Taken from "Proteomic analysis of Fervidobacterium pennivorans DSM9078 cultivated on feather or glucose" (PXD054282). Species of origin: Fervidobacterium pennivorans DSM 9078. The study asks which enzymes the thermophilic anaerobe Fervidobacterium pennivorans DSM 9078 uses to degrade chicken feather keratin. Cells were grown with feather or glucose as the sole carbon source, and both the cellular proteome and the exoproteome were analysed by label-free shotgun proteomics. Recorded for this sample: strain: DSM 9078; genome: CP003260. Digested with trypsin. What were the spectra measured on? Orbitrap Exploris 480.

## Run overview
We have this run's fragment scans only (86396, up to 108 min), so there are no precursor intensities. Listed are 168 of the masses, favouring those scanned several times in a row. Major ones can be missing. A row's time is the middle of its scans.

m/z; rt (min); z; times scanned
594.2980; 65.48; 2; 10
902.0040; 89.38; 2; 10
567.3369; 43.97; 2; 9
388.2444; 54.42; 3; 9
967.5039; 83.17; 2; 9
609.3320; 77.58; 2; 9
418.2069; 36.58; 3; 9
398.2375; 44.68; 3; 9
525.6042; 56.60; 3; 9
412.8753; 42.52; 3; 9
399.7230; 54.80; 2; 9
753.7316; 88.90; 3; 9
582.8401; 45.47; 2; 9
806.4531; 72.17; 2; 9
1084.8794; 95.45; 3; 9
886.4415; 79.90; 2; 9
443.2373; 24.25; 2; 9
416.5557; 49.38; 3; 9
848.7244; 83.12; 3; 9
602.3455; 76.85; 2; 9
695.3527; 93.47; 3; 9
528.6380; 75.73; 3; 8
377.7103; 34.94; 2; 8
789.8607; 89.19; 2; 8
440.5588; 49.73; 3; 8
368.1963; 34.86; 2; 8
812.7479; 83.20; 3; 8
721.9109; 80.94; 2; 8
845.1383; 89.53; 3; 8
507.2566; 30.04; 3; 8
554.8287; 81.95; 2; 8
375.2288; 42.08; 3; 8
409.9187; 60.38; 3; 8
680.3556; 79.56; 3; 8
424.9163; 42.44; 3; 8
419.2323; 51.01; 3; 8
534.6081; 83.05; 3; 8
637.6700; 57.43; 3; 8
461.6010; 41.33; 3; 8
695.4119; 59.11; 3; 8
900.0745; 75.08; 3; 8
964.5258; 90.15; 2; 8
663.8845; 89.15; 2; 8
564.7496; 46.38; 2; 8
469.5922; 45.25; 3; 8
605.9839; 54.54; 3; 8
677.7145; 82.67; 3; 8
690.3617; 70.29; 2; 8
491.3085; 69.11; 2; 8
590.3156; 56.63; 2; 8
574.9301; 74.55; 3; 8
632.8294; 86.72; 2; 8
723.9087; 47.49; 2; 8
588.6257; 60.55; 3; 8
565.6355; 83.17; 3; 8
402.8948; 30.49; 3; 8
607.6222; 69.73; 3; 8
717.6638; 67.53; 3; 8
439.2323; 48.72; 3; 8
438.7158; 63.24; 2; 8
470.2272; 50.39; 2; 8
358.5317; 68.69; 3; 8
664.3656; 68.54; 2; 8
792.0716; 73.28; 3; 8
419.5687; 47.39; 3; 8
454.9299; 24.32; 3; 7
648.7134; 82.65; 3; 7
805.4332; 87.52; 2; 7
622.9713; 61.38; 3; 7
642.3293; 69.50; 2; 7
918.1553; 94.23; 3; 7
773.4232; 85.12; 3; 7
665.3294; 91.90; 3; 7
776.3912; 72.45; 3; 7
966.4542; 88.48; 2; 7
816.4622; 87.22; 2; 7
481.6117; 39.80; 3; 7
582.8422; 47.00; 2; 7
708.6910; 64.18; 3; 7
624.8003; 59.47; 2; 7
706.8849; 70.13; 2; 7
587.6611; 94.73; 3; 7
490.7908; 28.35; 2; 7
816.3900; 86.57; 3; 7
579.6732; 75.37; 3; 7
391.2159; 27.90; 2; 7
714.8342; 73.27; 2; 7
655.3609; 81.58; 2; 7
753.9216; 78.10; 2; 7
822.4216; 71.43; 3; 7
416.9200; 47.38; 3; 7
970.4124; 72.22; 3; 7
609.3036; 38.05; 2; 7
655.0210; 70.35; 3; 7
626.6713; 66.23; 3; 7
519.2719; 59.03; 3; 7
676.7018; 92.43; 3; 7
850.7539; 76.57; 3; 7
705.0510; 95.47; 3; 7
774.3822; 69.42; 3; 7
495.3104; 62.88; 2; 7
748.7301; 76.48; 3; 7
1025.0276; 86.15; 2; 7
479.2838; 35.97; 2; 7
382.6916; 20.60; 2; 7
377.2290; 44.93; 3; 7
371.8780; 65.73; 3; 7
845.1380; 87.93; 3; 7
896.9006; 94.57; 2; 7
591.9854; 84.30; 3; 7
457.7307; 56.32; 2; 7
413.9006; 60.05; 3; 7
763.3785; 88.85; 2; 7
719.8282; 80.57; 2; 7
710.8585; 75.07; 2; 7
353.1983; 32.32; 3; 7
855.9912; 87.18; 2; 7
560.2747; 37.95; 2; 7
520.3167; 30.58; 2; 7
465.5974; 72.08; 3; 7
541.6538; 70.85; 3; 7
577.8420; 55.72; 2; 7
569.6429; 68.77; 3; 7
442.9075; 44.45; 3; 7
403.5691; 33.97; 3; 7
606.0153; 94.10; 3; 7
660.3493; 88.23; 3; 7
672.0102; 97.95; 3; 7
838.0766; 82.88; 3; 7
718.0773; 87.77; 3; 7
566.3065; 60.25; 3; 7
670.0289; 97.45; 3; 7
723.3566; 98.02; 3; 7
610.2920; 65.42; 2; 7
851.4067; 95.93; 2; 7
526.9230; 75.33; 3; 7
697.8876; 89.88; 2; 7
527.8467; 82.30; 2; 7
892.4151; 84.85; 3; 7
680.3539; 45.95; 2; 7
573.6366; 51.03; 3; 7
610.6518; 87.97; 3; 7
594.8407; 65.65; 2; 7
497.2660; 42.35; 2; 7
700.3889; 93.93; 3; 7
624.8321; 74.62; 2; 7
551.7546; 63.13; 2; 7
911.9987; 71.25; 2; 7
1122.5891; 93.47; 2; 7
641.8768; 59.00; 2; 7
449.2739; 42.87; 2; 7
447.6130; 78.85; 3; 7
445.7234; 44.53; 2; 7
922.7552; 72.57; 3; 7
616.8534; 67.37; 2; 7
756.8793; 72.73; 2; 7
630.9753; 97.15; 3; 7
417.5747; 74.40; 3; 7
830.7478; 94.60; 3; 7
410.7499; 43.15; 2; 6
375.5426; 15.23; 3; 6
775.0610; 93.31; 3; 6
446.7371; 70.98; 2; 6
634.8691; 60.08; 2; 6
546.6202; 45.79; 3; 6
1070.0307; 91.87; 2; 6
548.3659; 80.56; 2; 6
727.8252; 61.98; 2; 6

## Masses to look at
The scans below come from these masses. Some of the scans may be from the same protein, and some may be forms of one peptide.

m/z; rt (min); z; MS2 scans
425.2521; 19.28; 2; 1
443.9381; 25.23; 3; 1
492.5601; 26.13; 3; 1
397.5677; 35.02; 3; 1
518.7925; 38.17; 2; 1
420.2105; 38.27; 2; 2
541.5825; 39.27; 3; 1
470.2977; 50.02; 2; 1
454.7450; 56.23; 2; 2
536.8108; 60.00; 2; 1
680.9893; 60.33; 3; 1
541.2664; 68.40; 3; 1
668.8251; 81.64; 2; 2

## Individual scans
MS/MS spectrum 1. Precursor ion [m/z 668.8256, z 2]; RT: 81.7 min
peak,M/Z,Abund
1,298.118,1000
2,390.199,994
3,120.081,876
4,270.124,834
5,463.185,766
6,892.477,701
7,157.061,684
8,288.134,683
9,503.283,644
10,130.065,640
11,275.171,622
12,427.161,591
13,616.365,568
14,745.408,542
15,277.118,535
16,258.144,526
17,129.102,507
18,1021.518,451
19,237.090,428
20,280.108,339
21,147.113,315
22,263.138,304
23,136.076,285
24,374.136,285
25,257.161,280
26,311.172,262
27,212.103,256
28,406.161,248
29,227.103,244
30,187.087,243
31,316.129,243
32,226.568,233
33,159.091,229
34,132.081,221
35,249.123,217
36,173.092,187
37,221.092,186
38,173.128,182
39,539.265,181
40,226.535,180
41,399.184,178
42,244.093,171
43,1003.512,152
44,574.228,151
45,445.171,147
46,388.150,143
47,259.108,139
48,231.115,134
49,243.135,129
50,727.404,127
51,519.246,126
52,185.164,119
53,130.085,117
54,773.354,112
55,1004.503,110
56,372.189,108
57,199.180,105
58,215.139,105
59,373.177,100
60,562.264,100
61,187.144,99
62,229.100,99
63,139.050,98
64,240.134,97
Peak assignments: 147.113 is y(1); 275.171 is y(2); 390.199 is y(3); 503.283 is y(4); 616.365 is y(5); 745.408 is y(6); 892.477 is y(7); 1021.518 is y(8); 316.129 is b(2); 445.171 is b(3); 129.102 is y(1)-H2O; 130.085 is y(1)-NH3; 257.161 is y(2)-H2O; 258.144 is y(2)-NH3; 372.189 is y(3)-H2O; 727.404 is y(6)-H2O; 1003.512 is y(8)-H2O; 298.118 is b(2)-H2O; 427.161 is b(3)-H2O; 574.228 is b(4)-H2O; 288.134 is a(2); 215.139 is internal EI-CO; 243.135 is internal EI; 244.093 is internal DQ; 249.123 is internal EF-CO; 259.108 is internal EF-H2O; 277.118 is internal EF; 388.150 is internal EFE-H2O; 406.161 is internal EFE; 519.246 is internal EFEI; 120.081 is Imm-F; 159.091 is Imm-W
Possible identities: {"EWEFEIIDQK": "99%"}

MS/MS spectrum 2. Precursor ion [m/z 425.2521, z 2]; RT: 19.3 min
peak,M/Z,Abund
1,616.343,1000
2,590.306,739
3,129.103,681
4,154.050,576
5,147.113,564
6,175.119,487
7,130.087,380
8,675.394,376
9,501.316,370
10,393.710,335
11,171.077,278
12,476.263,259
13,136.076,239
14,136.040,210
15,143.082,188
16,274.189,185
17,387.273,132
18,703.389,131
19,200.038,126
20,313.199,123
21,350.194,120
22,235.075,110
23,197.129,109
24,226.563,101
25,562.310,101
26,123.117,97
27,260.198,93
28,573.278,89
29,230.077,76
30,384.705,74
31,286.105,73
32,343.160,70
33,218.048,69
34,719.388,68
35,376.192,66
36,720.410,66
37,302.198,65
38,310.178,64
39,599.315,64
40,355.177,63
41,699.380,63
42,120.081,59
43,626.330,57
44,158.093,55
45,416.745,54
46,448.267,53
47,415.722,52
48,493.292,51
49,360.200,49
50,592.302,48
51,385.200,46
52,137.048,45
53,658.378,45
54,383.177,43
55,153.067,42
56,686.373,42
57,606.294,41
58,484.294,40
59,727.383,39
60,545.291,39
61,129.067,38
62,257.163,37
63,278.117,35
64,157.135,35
Peak assignments: 147.113 is y(1); 260.198 is y(2); 313.199 is b(3); 476.263 is b(4); 590.306 is b(5); 703.389 is b(6); 129.103 is y(1)-H2O; 130.087 is y(1)-NH3; 310.178 is y(5)-NH3^2; 573.278 is b(5)-NH3; 448.267 is a(4); 562.310 is a(5); 675.394 is a(6); 136.076 is Imm-Y
Possible identities: {"RGVYNLK": "60%"}

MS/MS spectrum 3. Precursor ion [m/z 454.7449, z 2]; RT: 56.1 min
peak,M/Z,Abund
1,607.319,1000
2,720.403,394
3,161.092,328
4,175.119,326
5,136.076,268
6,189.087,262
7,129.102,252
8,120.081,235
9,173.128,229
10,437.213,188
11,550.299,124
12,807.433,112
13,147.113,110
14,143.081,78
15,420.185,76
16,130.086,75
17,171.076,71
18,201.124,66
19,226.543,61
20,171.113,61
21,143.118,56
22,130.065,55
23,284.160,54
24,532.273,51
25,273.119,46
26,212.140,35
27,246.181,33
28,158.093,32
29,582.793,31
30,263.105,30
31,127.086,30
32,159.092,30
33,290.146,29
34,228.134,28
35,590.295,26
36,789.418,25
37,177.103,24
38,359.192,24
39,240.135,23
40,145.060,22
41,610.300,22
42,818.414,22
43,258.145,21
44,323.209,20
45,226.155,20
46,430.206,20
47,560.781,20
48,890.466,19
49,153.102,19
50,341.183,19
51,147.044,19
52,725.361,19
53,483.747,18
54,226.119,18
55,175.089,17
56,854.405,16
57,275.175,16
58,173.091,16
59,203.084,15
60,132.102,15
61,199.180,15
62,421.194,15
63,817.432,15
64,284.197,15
Peak assignments: 175.119 is y(1); 290.146 is y(2); 437.213 is y(3); 550.299 is y(4); 607.319 is y(5); 720.403 is y(6); 807.433 is y(7); 189.087 is b(2); 359.192 is b(4); 158.093 is y(1)-NH3; 273.119 is y(2)-NH3; 420.185 is y(3)-NH3; 590.295 is y(5)-NH3; 789.418 is y(7)-H2O; 171.076 is b(2)-H2O; 284.160 is b(3)-H2O; 341.183 is b(4)-H2O; 161.092 is a(2); 143.118 is internal IG-CO; 171.113 is internal IG; 173.128 is internal SI-CO; 201.124 is internal SI; 240.135 is internal SIG-H2O; 258.145 is internal SIG; 263.105 is internal FD; 284.197 is internal IGI; 120.081 is Imm-F
Possible identities: {"TSIGIFDR": "99%"}

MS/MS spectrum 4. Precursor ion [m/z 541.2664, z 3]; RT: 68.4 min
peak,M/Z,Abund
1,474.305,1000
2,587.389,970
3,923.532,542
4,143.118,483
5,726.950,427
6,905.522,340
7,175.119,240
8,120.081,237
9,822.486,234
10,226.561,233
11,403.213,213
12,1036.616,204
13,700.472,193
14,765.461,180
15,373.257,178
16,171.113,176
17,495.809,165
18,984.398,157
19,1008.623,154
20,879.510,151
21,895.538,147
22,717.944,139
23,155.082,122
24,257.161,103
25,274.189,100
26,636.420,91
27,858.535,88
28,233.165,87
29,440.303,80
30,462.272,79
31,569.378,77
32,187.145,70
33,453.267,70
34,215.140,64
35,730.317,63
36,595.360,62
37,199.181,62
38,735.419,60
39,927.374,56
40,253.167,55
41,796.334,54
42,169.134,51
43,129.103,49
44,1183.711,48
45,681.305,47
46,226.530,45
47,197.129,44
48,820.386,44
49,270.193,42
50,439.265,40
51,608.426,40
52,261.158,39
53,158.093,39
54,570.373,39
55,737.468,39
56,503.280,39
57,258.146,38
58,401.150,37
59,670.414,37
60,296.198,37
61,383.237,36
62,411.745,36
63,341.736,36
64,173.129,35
Peak assignments: 503.280 is y(4); 730.317 is b(5); 129.103 is y(1)-H2O; 257.161 is y(2)-H2O; 258.146 is y(2)-NH3; 120.081 is Imm-F
Possible identities: {"EREWEFEIIDQK": "60%"}
Likely interfering peptide: AVLRPVEGTILTVVR (3+), giving 171.113 is b(2); 175.119 is y(1); 274.189 is y(2); 373.257 is y(3); 474.305 is y(4); 587.389 is y(5); 636.420 is b(6); 700.472 is y(6); 765.461 is b(7); 822.486 is b(8); 858.535 is y(8); 923.532 is b(9); 1036.616 is b(10); 1183.711 is y(11)

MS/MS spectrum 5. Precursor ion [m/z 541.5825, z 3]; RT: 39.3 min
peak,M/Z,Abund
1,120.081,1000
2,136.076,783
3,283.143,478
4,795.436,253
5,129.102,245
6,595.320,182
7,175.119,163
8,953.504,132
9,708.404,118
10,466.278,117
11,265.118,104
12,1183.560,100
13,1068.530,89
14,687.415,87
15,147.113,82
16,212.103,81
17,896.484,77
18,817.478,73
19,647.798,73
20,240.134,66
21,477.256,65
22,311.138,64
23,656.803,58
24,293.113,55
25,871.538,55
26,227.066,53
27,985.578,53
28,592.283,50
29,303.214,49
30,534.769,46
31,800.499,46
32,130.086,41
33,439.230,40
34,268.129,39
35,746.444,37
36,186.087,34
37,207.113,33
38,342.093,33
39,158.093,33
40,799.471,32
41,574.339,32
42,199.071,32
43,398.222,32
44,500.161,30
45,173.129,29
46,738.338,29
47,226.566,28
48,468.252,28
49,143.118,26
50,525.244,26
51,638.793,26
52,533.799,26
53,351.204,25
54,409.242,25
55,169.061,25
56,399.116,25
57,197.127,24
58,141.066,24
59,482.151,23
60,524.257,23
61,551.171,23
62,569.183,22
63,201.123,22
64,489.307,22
Peak assignments: 175.119 is y(1); 303.214 is y(2); 466.278 is y(3); 595.320 is y(4); 708.404 is y(5); 795.436 is y(6); 398.222 is y(6)^2; 896.484 is y(7); 953.504 is y(8); 477.256 is y(8)^2; 1068.530 is y(9); 534.769 is y(9)^2; 1183.560 is y(10); 592.283 is y(10)^2; 656.803 is y(11)^2; 738.338 is y(12)^2; 311.138 is b(2); 158.093 is y(1)-NH3; 468.252 is y(8)-H2O^2; 647.798 is y(11)-H2O^2; 283.143 is a(2); 173.129 is internal SL-CO; 201.123 is internal SL; 265.118 is internal YE-CO; 293.113 is internal YE; 120.081 is Imm-F; 136.076 is Imm-Y
Possible identities: {"FYEDDGTSLEYKR": "99%"}

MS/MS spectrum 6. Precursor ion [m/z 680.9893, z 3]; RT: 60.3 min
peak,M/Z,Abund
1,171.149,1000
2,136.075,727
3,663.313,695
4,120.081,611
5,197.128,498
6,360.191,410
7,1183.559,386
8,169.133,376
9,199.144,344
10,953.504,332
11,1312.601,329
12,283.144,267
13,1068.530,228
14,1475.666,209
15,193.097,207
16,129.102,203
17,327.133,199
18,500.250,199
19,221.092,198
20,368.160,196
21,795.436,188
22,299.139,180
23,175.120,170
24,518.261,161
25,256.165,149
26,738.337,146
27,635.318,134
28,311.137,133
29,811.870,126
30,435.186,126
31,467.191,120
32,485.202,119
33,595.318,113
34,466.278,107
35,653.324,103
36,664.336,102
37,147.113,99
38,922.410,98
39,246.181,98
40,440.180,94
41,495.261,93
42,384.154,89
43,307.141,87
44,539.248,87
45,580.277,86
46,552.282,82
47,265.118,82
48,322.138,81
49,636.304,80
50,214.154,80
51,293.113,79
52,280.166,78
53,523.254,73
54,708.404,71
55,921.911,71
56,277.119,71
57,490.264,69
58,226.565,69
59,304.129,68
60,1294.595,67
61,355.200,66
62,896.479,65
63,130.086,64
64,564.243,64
Compared with scan 5, the neutral mass is about 418.22 Da heavier. Recurring here: that scan's y(4), y(5), y(6), y(7), y(8), y(9), y(10) and y(12)^2.
Peak assignments: 175.120 is y(1); 466.278 is y(3); 595.318 is y(4); 708.404 is y(5); 795.436 is y(6); 896.479 is y(7); 953.504 is y(8); 1068.530 is y(9); 1183.559 is y(10); 1312.601 is y(11); 1475.666 is y(12); 738.337 is y(12)^2; 811.870 is y(13)^2; 921.911 is y(15)^2; 199.144 is b(2); 256.165 is b(3); 1294.595 is y(11)-H2O; 171.149 is a(2); 193.097 is internal GY-CO; 221.092 is internal GY; 265.118 is internal YE-CO; 283.144 is internal YF-CO; 293.113 is internal YE; 311.137 is internal YF; 368.160 is internal GYF; 440.180 is internal FYE; 120.081 is Imm-F; 136.075 is Imm-Y; 922.410 is y(15)^2+i
Possible identities: {"VVGYFYEDDGTSLEYKR": "99%"}

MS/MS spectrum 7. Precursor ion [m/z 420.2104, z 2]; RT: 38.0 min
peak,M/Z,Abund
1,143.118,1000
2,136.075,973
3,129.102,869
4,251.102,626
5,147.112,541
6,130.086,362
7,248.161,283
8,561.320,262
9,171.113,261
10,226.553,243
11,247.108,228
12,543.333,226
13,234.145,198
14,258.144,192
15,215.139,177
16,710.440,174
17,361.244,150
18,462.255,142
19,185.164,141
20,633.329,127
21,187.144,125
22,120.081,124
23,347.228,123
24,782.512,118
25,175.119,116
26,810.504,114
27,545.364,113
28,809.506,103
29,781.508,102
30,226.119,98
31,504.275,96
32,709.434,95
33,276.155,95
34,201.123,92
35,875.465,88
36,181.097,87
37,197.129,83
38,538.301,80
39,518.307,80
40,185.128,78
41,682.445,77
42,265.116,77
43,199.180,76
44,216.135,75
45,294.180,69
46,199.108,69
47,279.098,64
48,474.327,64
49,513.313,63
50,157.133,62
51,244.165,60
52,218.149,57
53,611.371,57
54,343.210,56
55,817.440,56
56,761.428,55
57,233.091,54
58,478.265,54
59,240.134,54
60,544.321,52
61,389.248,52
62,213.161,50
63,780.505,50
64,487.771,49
Peak assignments: 147.112 is y(1); 234.145 is y(2); 347.228 is y(3); 462.255 is y(4); 561.320 is y(5); 279.098 is b(2); 129.102 is y(1)-H2O; 130.086 is y(1)-NH3; 216.135 is y(2)-H2O; 251.102 is a(2); 136.075 is Imm-Y
Possible identities: {"DYVDLSK": "99%"}

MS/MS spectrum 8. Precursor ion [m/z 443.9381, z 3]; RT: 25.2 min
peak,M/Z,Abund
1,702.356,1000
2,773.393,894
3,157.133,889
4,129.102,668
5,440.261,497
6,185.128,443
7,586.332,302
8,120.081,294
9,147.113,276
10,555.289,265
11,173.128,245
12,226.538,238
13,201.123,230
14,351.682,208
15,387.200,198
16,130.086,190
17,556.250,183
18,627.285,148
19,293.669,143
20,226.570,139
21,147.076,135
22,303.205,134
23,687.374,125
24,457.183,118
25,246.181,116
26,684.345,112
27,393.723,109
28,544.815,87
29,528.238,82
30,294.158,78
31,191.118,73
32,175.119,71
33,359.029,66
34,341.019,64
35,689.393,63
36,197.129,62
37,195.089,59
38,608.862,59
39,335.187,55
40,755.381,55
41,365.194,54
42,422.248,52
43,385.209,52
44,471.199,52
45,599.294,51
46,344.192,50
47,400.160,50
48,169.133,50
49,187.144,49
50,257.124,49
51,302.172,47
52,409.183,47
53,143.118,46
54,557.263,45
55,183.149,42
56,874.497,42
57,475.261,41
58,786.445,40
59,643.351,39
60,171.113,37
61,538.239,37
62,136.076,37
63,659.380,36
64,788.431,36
Peak assignments: 147.113 is y(1); 246.181 is y(2); 874.497 is y(7); 544.815 is y(9)^2; 608.862 is y(10)^2; 129.102 is y(1)-H2O; 130.086 is y(1)-NH3; 120.081 is Imm-F
Possible identities: {"IKTLNNRFPVK": "80%"}
Likely interfering peptide: LAFDHGVK (2+), giving 185.128 is b(2); 303.205 is y(3); 440.261 is y(4); 555.289 is y(5); 702.356 is y(6); 773.393 is y(7)

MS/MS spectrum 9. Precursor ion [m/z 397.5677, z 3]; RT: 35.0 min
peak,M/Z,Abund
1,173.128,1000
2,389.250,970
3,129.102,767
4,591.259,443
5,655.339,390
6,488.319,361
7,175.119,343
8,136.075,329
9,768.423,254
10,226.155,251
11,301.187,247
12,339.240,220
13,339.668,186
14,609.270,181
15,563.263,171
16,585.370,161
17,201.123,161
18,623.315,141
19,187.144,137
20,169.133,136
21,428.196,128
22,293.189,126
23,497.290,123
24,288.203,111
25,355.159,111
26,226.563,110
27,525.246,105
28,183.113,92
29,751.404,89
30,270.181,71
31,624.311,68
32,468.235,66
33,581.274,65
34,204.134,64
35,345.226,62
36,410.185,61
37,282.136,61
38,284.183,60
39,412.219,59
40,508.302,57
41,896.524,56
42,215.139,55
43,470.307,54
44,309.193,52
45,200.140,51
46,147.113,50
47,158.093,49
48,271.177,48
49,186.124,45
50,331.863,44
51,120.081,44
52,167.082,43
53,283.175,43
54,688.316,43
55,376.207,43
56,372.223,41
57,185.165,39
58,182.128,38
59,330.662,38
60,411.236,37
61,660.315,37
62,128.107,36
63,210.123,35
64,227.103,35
Peak assignments: 175.119 is y(1); 288.203 is y(2); 623.315 is y(5); 751.404 is y(6); 376.207 is y(6)^2; 158.093 is y(1)-NH3; 271.177 is y(2)-NH3; 210.123 is b(2)-H2O; 309.193 is b(3)-H2O; 200.140 is a(2); 136.075 is Imm-Y
Possible identities: {"QVVIKDGYLR": "90%"}
Likely interfering peptide: SLPKLPEQPGK (3+), giving 147.113 is y(1); 201.123 is b(2); 204.134 is y(2); 301.187 is y(3); 655.339 is y(6); 768.423 is y(7); 896.524 is y(8)

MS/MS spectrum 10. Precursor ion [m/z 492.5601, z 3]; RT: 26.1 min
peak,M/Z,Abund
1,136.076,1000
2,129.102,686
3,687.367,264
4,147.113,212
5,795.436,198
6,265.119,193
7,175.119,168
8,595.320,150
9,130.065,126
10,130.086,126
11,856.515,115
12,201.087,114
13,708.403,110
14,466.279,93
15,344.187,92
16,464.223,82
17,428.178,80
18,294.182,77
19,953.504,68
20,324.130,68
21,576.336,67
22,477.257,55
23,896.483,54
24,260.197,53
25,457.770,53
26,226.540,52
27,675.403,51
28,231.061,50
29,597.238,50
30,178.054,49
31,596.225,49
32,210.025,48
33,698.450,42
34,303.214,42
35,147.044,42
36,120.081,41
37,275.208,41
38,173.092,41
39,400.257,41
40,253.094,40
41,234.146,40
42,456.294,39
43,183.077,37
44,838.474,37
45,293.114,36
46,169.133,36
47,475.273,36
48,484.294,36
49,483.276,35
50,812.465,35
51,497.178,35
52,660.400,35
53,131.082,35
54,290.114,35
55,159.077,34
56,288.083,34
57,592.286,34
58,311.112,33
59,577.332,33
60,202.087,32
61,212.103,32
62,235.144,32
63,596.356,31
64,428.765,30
Against scan 5, this peptide measures about 147.07 Da lighter. The peaks in common include scan 5's y(3), y(4), y(5), y(6), y(7), y(8), y(8)^2 and y(10)^2.
Peak assignments: 175.119 is y(1); 303.214 is y(2); 466.279 is y(3); 595.320 is y(4); 708.403 is y(5); 795.436 is y(6); 896.483 is y(7); 953.504 is y(8); 477.257 is y(8)^2; 592.286 is y(10)^2; 293.114 is b(2); 265.119 is a(2); 288.083 is internal DDG; 136.076 is Imm-Y
Possible identities: {"YEDDGTSLEYKR": "99%"}

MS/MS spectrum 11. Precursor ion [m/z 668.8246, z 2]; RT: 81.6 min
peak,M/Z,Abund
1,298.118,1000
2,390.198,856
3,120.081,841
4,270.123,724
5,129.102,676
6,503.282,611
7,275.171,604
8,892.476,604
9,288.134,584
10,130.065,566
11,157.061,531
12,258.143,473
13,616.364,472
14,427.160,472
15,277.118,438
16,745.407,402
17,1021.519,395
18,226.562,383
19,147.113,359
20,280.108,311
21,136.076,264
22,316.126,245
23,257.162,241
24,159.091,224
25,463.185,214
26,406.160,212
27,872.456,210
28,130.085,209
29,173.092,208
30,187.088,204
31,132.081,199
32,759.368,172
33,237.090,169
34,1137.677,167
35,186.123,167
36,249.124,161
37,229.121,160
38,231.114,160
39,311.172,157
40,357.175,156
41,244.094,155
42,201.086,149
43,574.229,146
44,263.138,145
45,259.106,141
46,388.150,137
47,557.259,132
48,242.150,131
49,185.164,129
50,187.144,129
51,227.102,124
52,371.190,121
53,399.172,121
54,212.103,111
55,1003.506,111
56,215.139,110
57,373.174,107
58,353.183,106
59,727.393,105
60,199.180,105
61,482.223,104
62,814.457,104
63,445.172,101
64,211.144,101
Same precursor as scan 1 and at about the same time. The peaks in common include that scan's y(1), y(2), y(3), y(4), y(5), y(6), y(7) and y(8).
Peak assignments: 147.113 is y(1); 275.171 is y(2); 390.198 is y(3); 503.282 is y(4); 616.364 is y(5); 745.407 is y(6); 892.476 is y(7); 1021.519 is y(8); 316.126 is b(2); 445.172 is b(3); 129.102 is y(1)-H2O; 130.085 is y(1)-NH3; 257.162 is y(2)-H2O; 258.143 is y(2)-NH3; 373.174 is y(3)-NH3; 727.393 is y(6)-H2O; 1003.506 is y(8)-H2O; 298.118 is b(2)-H2O; 427.160 is b(3)-H2O; 574.229 is b(4)-H2O; 288.134 is a(2); 244.094 is internal DQ; 249.124 is internal EF-CO; 259.106 is internal EF-H2O; 277.118 is internal EF; 357.175 is internal IDQ; 388.150 is internal EFE-H2O; 406.160 is internal EFE; 120.081 is Imm-F; 159.091 is Imm-W
Possible identities: {"EWEFEIIDQK": "99%"}

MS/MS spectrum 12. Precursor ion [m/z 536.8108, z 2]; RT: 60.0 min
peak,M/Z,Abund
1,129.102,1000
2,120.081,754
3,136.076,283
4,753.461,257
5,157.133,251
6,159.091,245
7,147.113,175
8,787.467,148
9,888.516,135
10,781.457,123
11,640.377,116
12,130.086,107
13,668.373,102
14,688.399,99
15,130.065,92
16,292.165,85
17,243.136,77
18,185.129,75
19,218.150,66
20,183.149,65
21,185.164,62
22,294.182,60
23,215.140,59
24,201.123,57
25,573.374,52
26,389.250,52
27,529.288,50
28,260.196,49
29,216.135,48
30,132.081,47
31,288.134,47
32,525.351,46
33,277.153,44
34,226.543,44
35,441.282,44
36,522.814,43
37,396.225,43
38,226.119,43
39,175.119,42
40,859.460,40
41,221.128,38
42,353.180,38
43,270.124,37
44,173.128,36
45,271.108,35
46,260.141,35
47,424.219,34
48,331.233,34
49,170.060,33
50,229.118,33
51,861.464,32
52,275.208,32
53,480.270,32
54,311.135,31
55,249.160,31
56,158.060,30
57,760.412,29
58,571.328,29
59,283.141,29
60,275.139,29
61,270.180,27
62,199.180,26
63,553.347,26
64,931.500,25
Peak assignments: no ion series assigned
Possible identities: no peptide assigned

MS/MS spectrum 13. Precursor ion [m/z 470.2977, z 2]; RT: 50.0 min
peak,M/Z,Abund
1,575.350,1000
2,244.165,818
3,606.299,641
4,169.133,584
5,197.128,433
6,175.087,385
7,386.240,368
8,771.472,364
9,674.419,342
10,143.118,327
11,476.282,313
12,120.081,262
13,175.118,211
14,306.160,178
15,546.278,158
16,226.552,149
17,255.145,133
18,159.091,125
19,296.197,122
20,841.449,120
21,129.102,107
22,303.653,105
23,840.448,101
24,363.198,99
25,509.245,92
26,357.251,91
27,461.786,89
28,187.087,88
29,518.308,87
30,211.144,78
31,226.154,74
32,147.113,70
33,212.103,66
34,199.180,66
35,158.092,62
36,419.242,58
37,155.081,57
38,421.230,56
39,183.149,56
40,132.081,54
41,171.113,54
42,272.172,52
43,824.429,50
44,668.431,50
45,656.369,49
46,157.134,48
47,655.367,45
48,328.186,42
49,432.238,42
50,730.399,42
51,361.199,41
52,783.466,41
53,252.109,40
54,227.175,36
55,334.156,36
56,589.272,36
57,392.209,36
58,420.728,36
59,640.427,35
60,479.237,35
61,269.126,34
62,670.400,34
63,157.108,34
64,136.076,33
Peak assignments: 175.118 is y(1); 272.172 is y(2); 670.400 is y(5); 668.431 is b(5); 157.108 is y(1)-H2O; 158.092 is y(1)-NH3; 255.145 is y(2)-NH3; 640.427 is a(5); 461.786 is precursor-NH3^2; 159.091 is Imm-W
Possible identities: {"RLVWLPR": "90%"}
Likely interfering peptide: GIPVVITSR (2+), giving 171.113 is b(2); 363.198 is y(3); 476.282 is y(4); 575.350 is y(5); 674.419 is y(6); 771.472 is y(7)

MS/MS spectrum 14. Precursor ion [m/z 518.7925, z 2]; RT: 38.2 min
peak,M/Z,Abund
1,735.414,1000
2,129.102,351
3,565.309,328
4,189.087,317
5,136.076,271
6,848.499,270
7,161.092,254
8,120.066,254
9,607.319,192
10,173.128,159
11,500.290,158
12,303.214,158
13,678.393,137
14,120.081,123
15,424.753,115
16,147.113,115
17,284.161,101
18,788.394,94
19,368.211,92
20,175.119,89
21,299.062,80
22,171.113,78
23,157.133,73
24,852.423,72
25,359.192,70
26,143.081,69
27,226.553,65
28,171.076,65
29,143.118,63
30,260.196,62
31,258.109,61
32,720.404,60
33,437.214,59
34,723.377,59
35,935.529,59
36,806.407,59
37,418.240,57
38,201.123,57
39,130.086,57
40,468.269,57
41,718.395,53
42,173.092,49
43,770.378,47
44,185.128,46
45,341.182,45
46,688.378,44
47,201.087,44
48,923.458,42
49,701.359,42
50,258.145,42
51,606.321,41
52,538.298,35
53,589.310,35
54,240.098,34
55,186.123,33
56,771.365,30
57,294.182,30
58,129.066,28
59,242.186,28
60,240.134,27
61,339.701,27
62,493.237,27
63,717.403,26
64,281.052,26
Relative to scan 3, this peptide measures about 128.10 Da heavier. Recurring here: that scan's b(2) and b(4). Moved by the same mass: that scan's y(1) to 303.214 (y(2) here), y(2) to 418.240 (y(3) here), y(3) to 565.309 (y(4) here), y(4) to 678.393 (y(5) here), y(5) to 735.414 (y(6) here).
Peak assignments: 147.113 is y(1); 303.214 is y(2); 418.240 is y(3); 565.309 is y(4); 678.393 is y(5); 339.701 is y(5)^2; 735.414 is y(6); 368.211 is y(6)^2; 848.499 is y(7); 424.753 is y(7)^2; 935.529 is y(8); 468.269 is y(8)^2; 189.087 is b(2); 359.192 is b(4); 129.102 is y(1)-H2O; 130.086 is y(1)-NH3; 717.403 is y(6)-H2O; 718.395 is y(6)-NH3; 171.076 is b(2)-H2O; 284.161 is b(3)-H2O; 341.182 is b(4)-H2O; 161.092 is a(2); 143.118 is internal IG-CO; 171.113 is internal IG; 173.128 is internal SI-CO; 201.123 is internal SI; 240.134 is internal SIG-H2O; 258.145 is internal SIG; 120.081 is Imm-F
Possible identities: {"TSIGIFDRK": "99%"}

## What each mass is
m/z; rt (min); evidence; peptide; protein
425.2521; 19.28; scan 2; RGVYNLK (uncertain); Family 31 glycosyl hydrolase, alpha-glucosidase (H9UED9), if the peptide is right
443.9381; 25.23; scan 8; IKTLNNRFPVK (uncertain); Family 31 glycosyl hydrolase, alpha-glucosidase (H9UED9), if the peptide is right
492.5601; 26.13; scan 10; YEDDGTSLEYKR; Family 31 glycosyl hydrolase, alpha-glucosidase (H9UED9)
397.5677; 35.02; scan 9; QVVIKDGYLR; Family 31 glycosyl hydrolase, alpha-glucosidase (H9UED9)
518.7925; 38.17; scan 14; TSIGIFDRK; Family 31 glycosyl hydrolase, alpha-glucosidase (H9UED9)
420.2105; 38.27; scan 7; DYVDLSK; Family 31 glycosyl hydrolase, alpha-glucosidase (H9UED9)
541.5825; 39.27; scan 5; FYEDDGTSLEYKR; Family 31 glycosyl hydrolase, alpha-glucosidase (H9UED9)
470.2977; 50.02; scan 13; RLVWLPR; Family 31 glycosyl hydrolase, alpha-glucosidase (H9UED9)
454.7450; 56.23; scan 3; TSIGIFDR; Family 31 glycosyl hydrolase, alpha-glucosidase (H9UED9)
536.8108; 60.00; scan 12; unlabelled; -
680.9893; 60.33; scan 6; VVGYFYEDDGTSLEYKR; Family 31 glycosyl hydrolase, alpha-glucosidase (H9UED9)
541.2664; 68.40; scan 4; EREWEFEIIDQK (uncertain); Family 31 glycosyl hydrolase, alpha-glucosidase (H9UED9), if the peptide is right
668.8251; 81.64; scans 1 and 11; EWEFEIIDQK; Family 31 glycosyl hydrolase, alpha-glucosidase (H9UED9)

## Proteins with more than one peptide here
- Scans 1, 3, 5, 6, 7, 9, 10, 11, 13 and 14: 9 peptides of Family 31 glycosyl hydrolase, alpha-glucosidase (Ferpe_1831, H9UED9). These scans cover residues 575-590, 623-629, 646-662, 669-678 and 692-701 of its 722 residues. Scans 2, 4 and 8 may belong here too.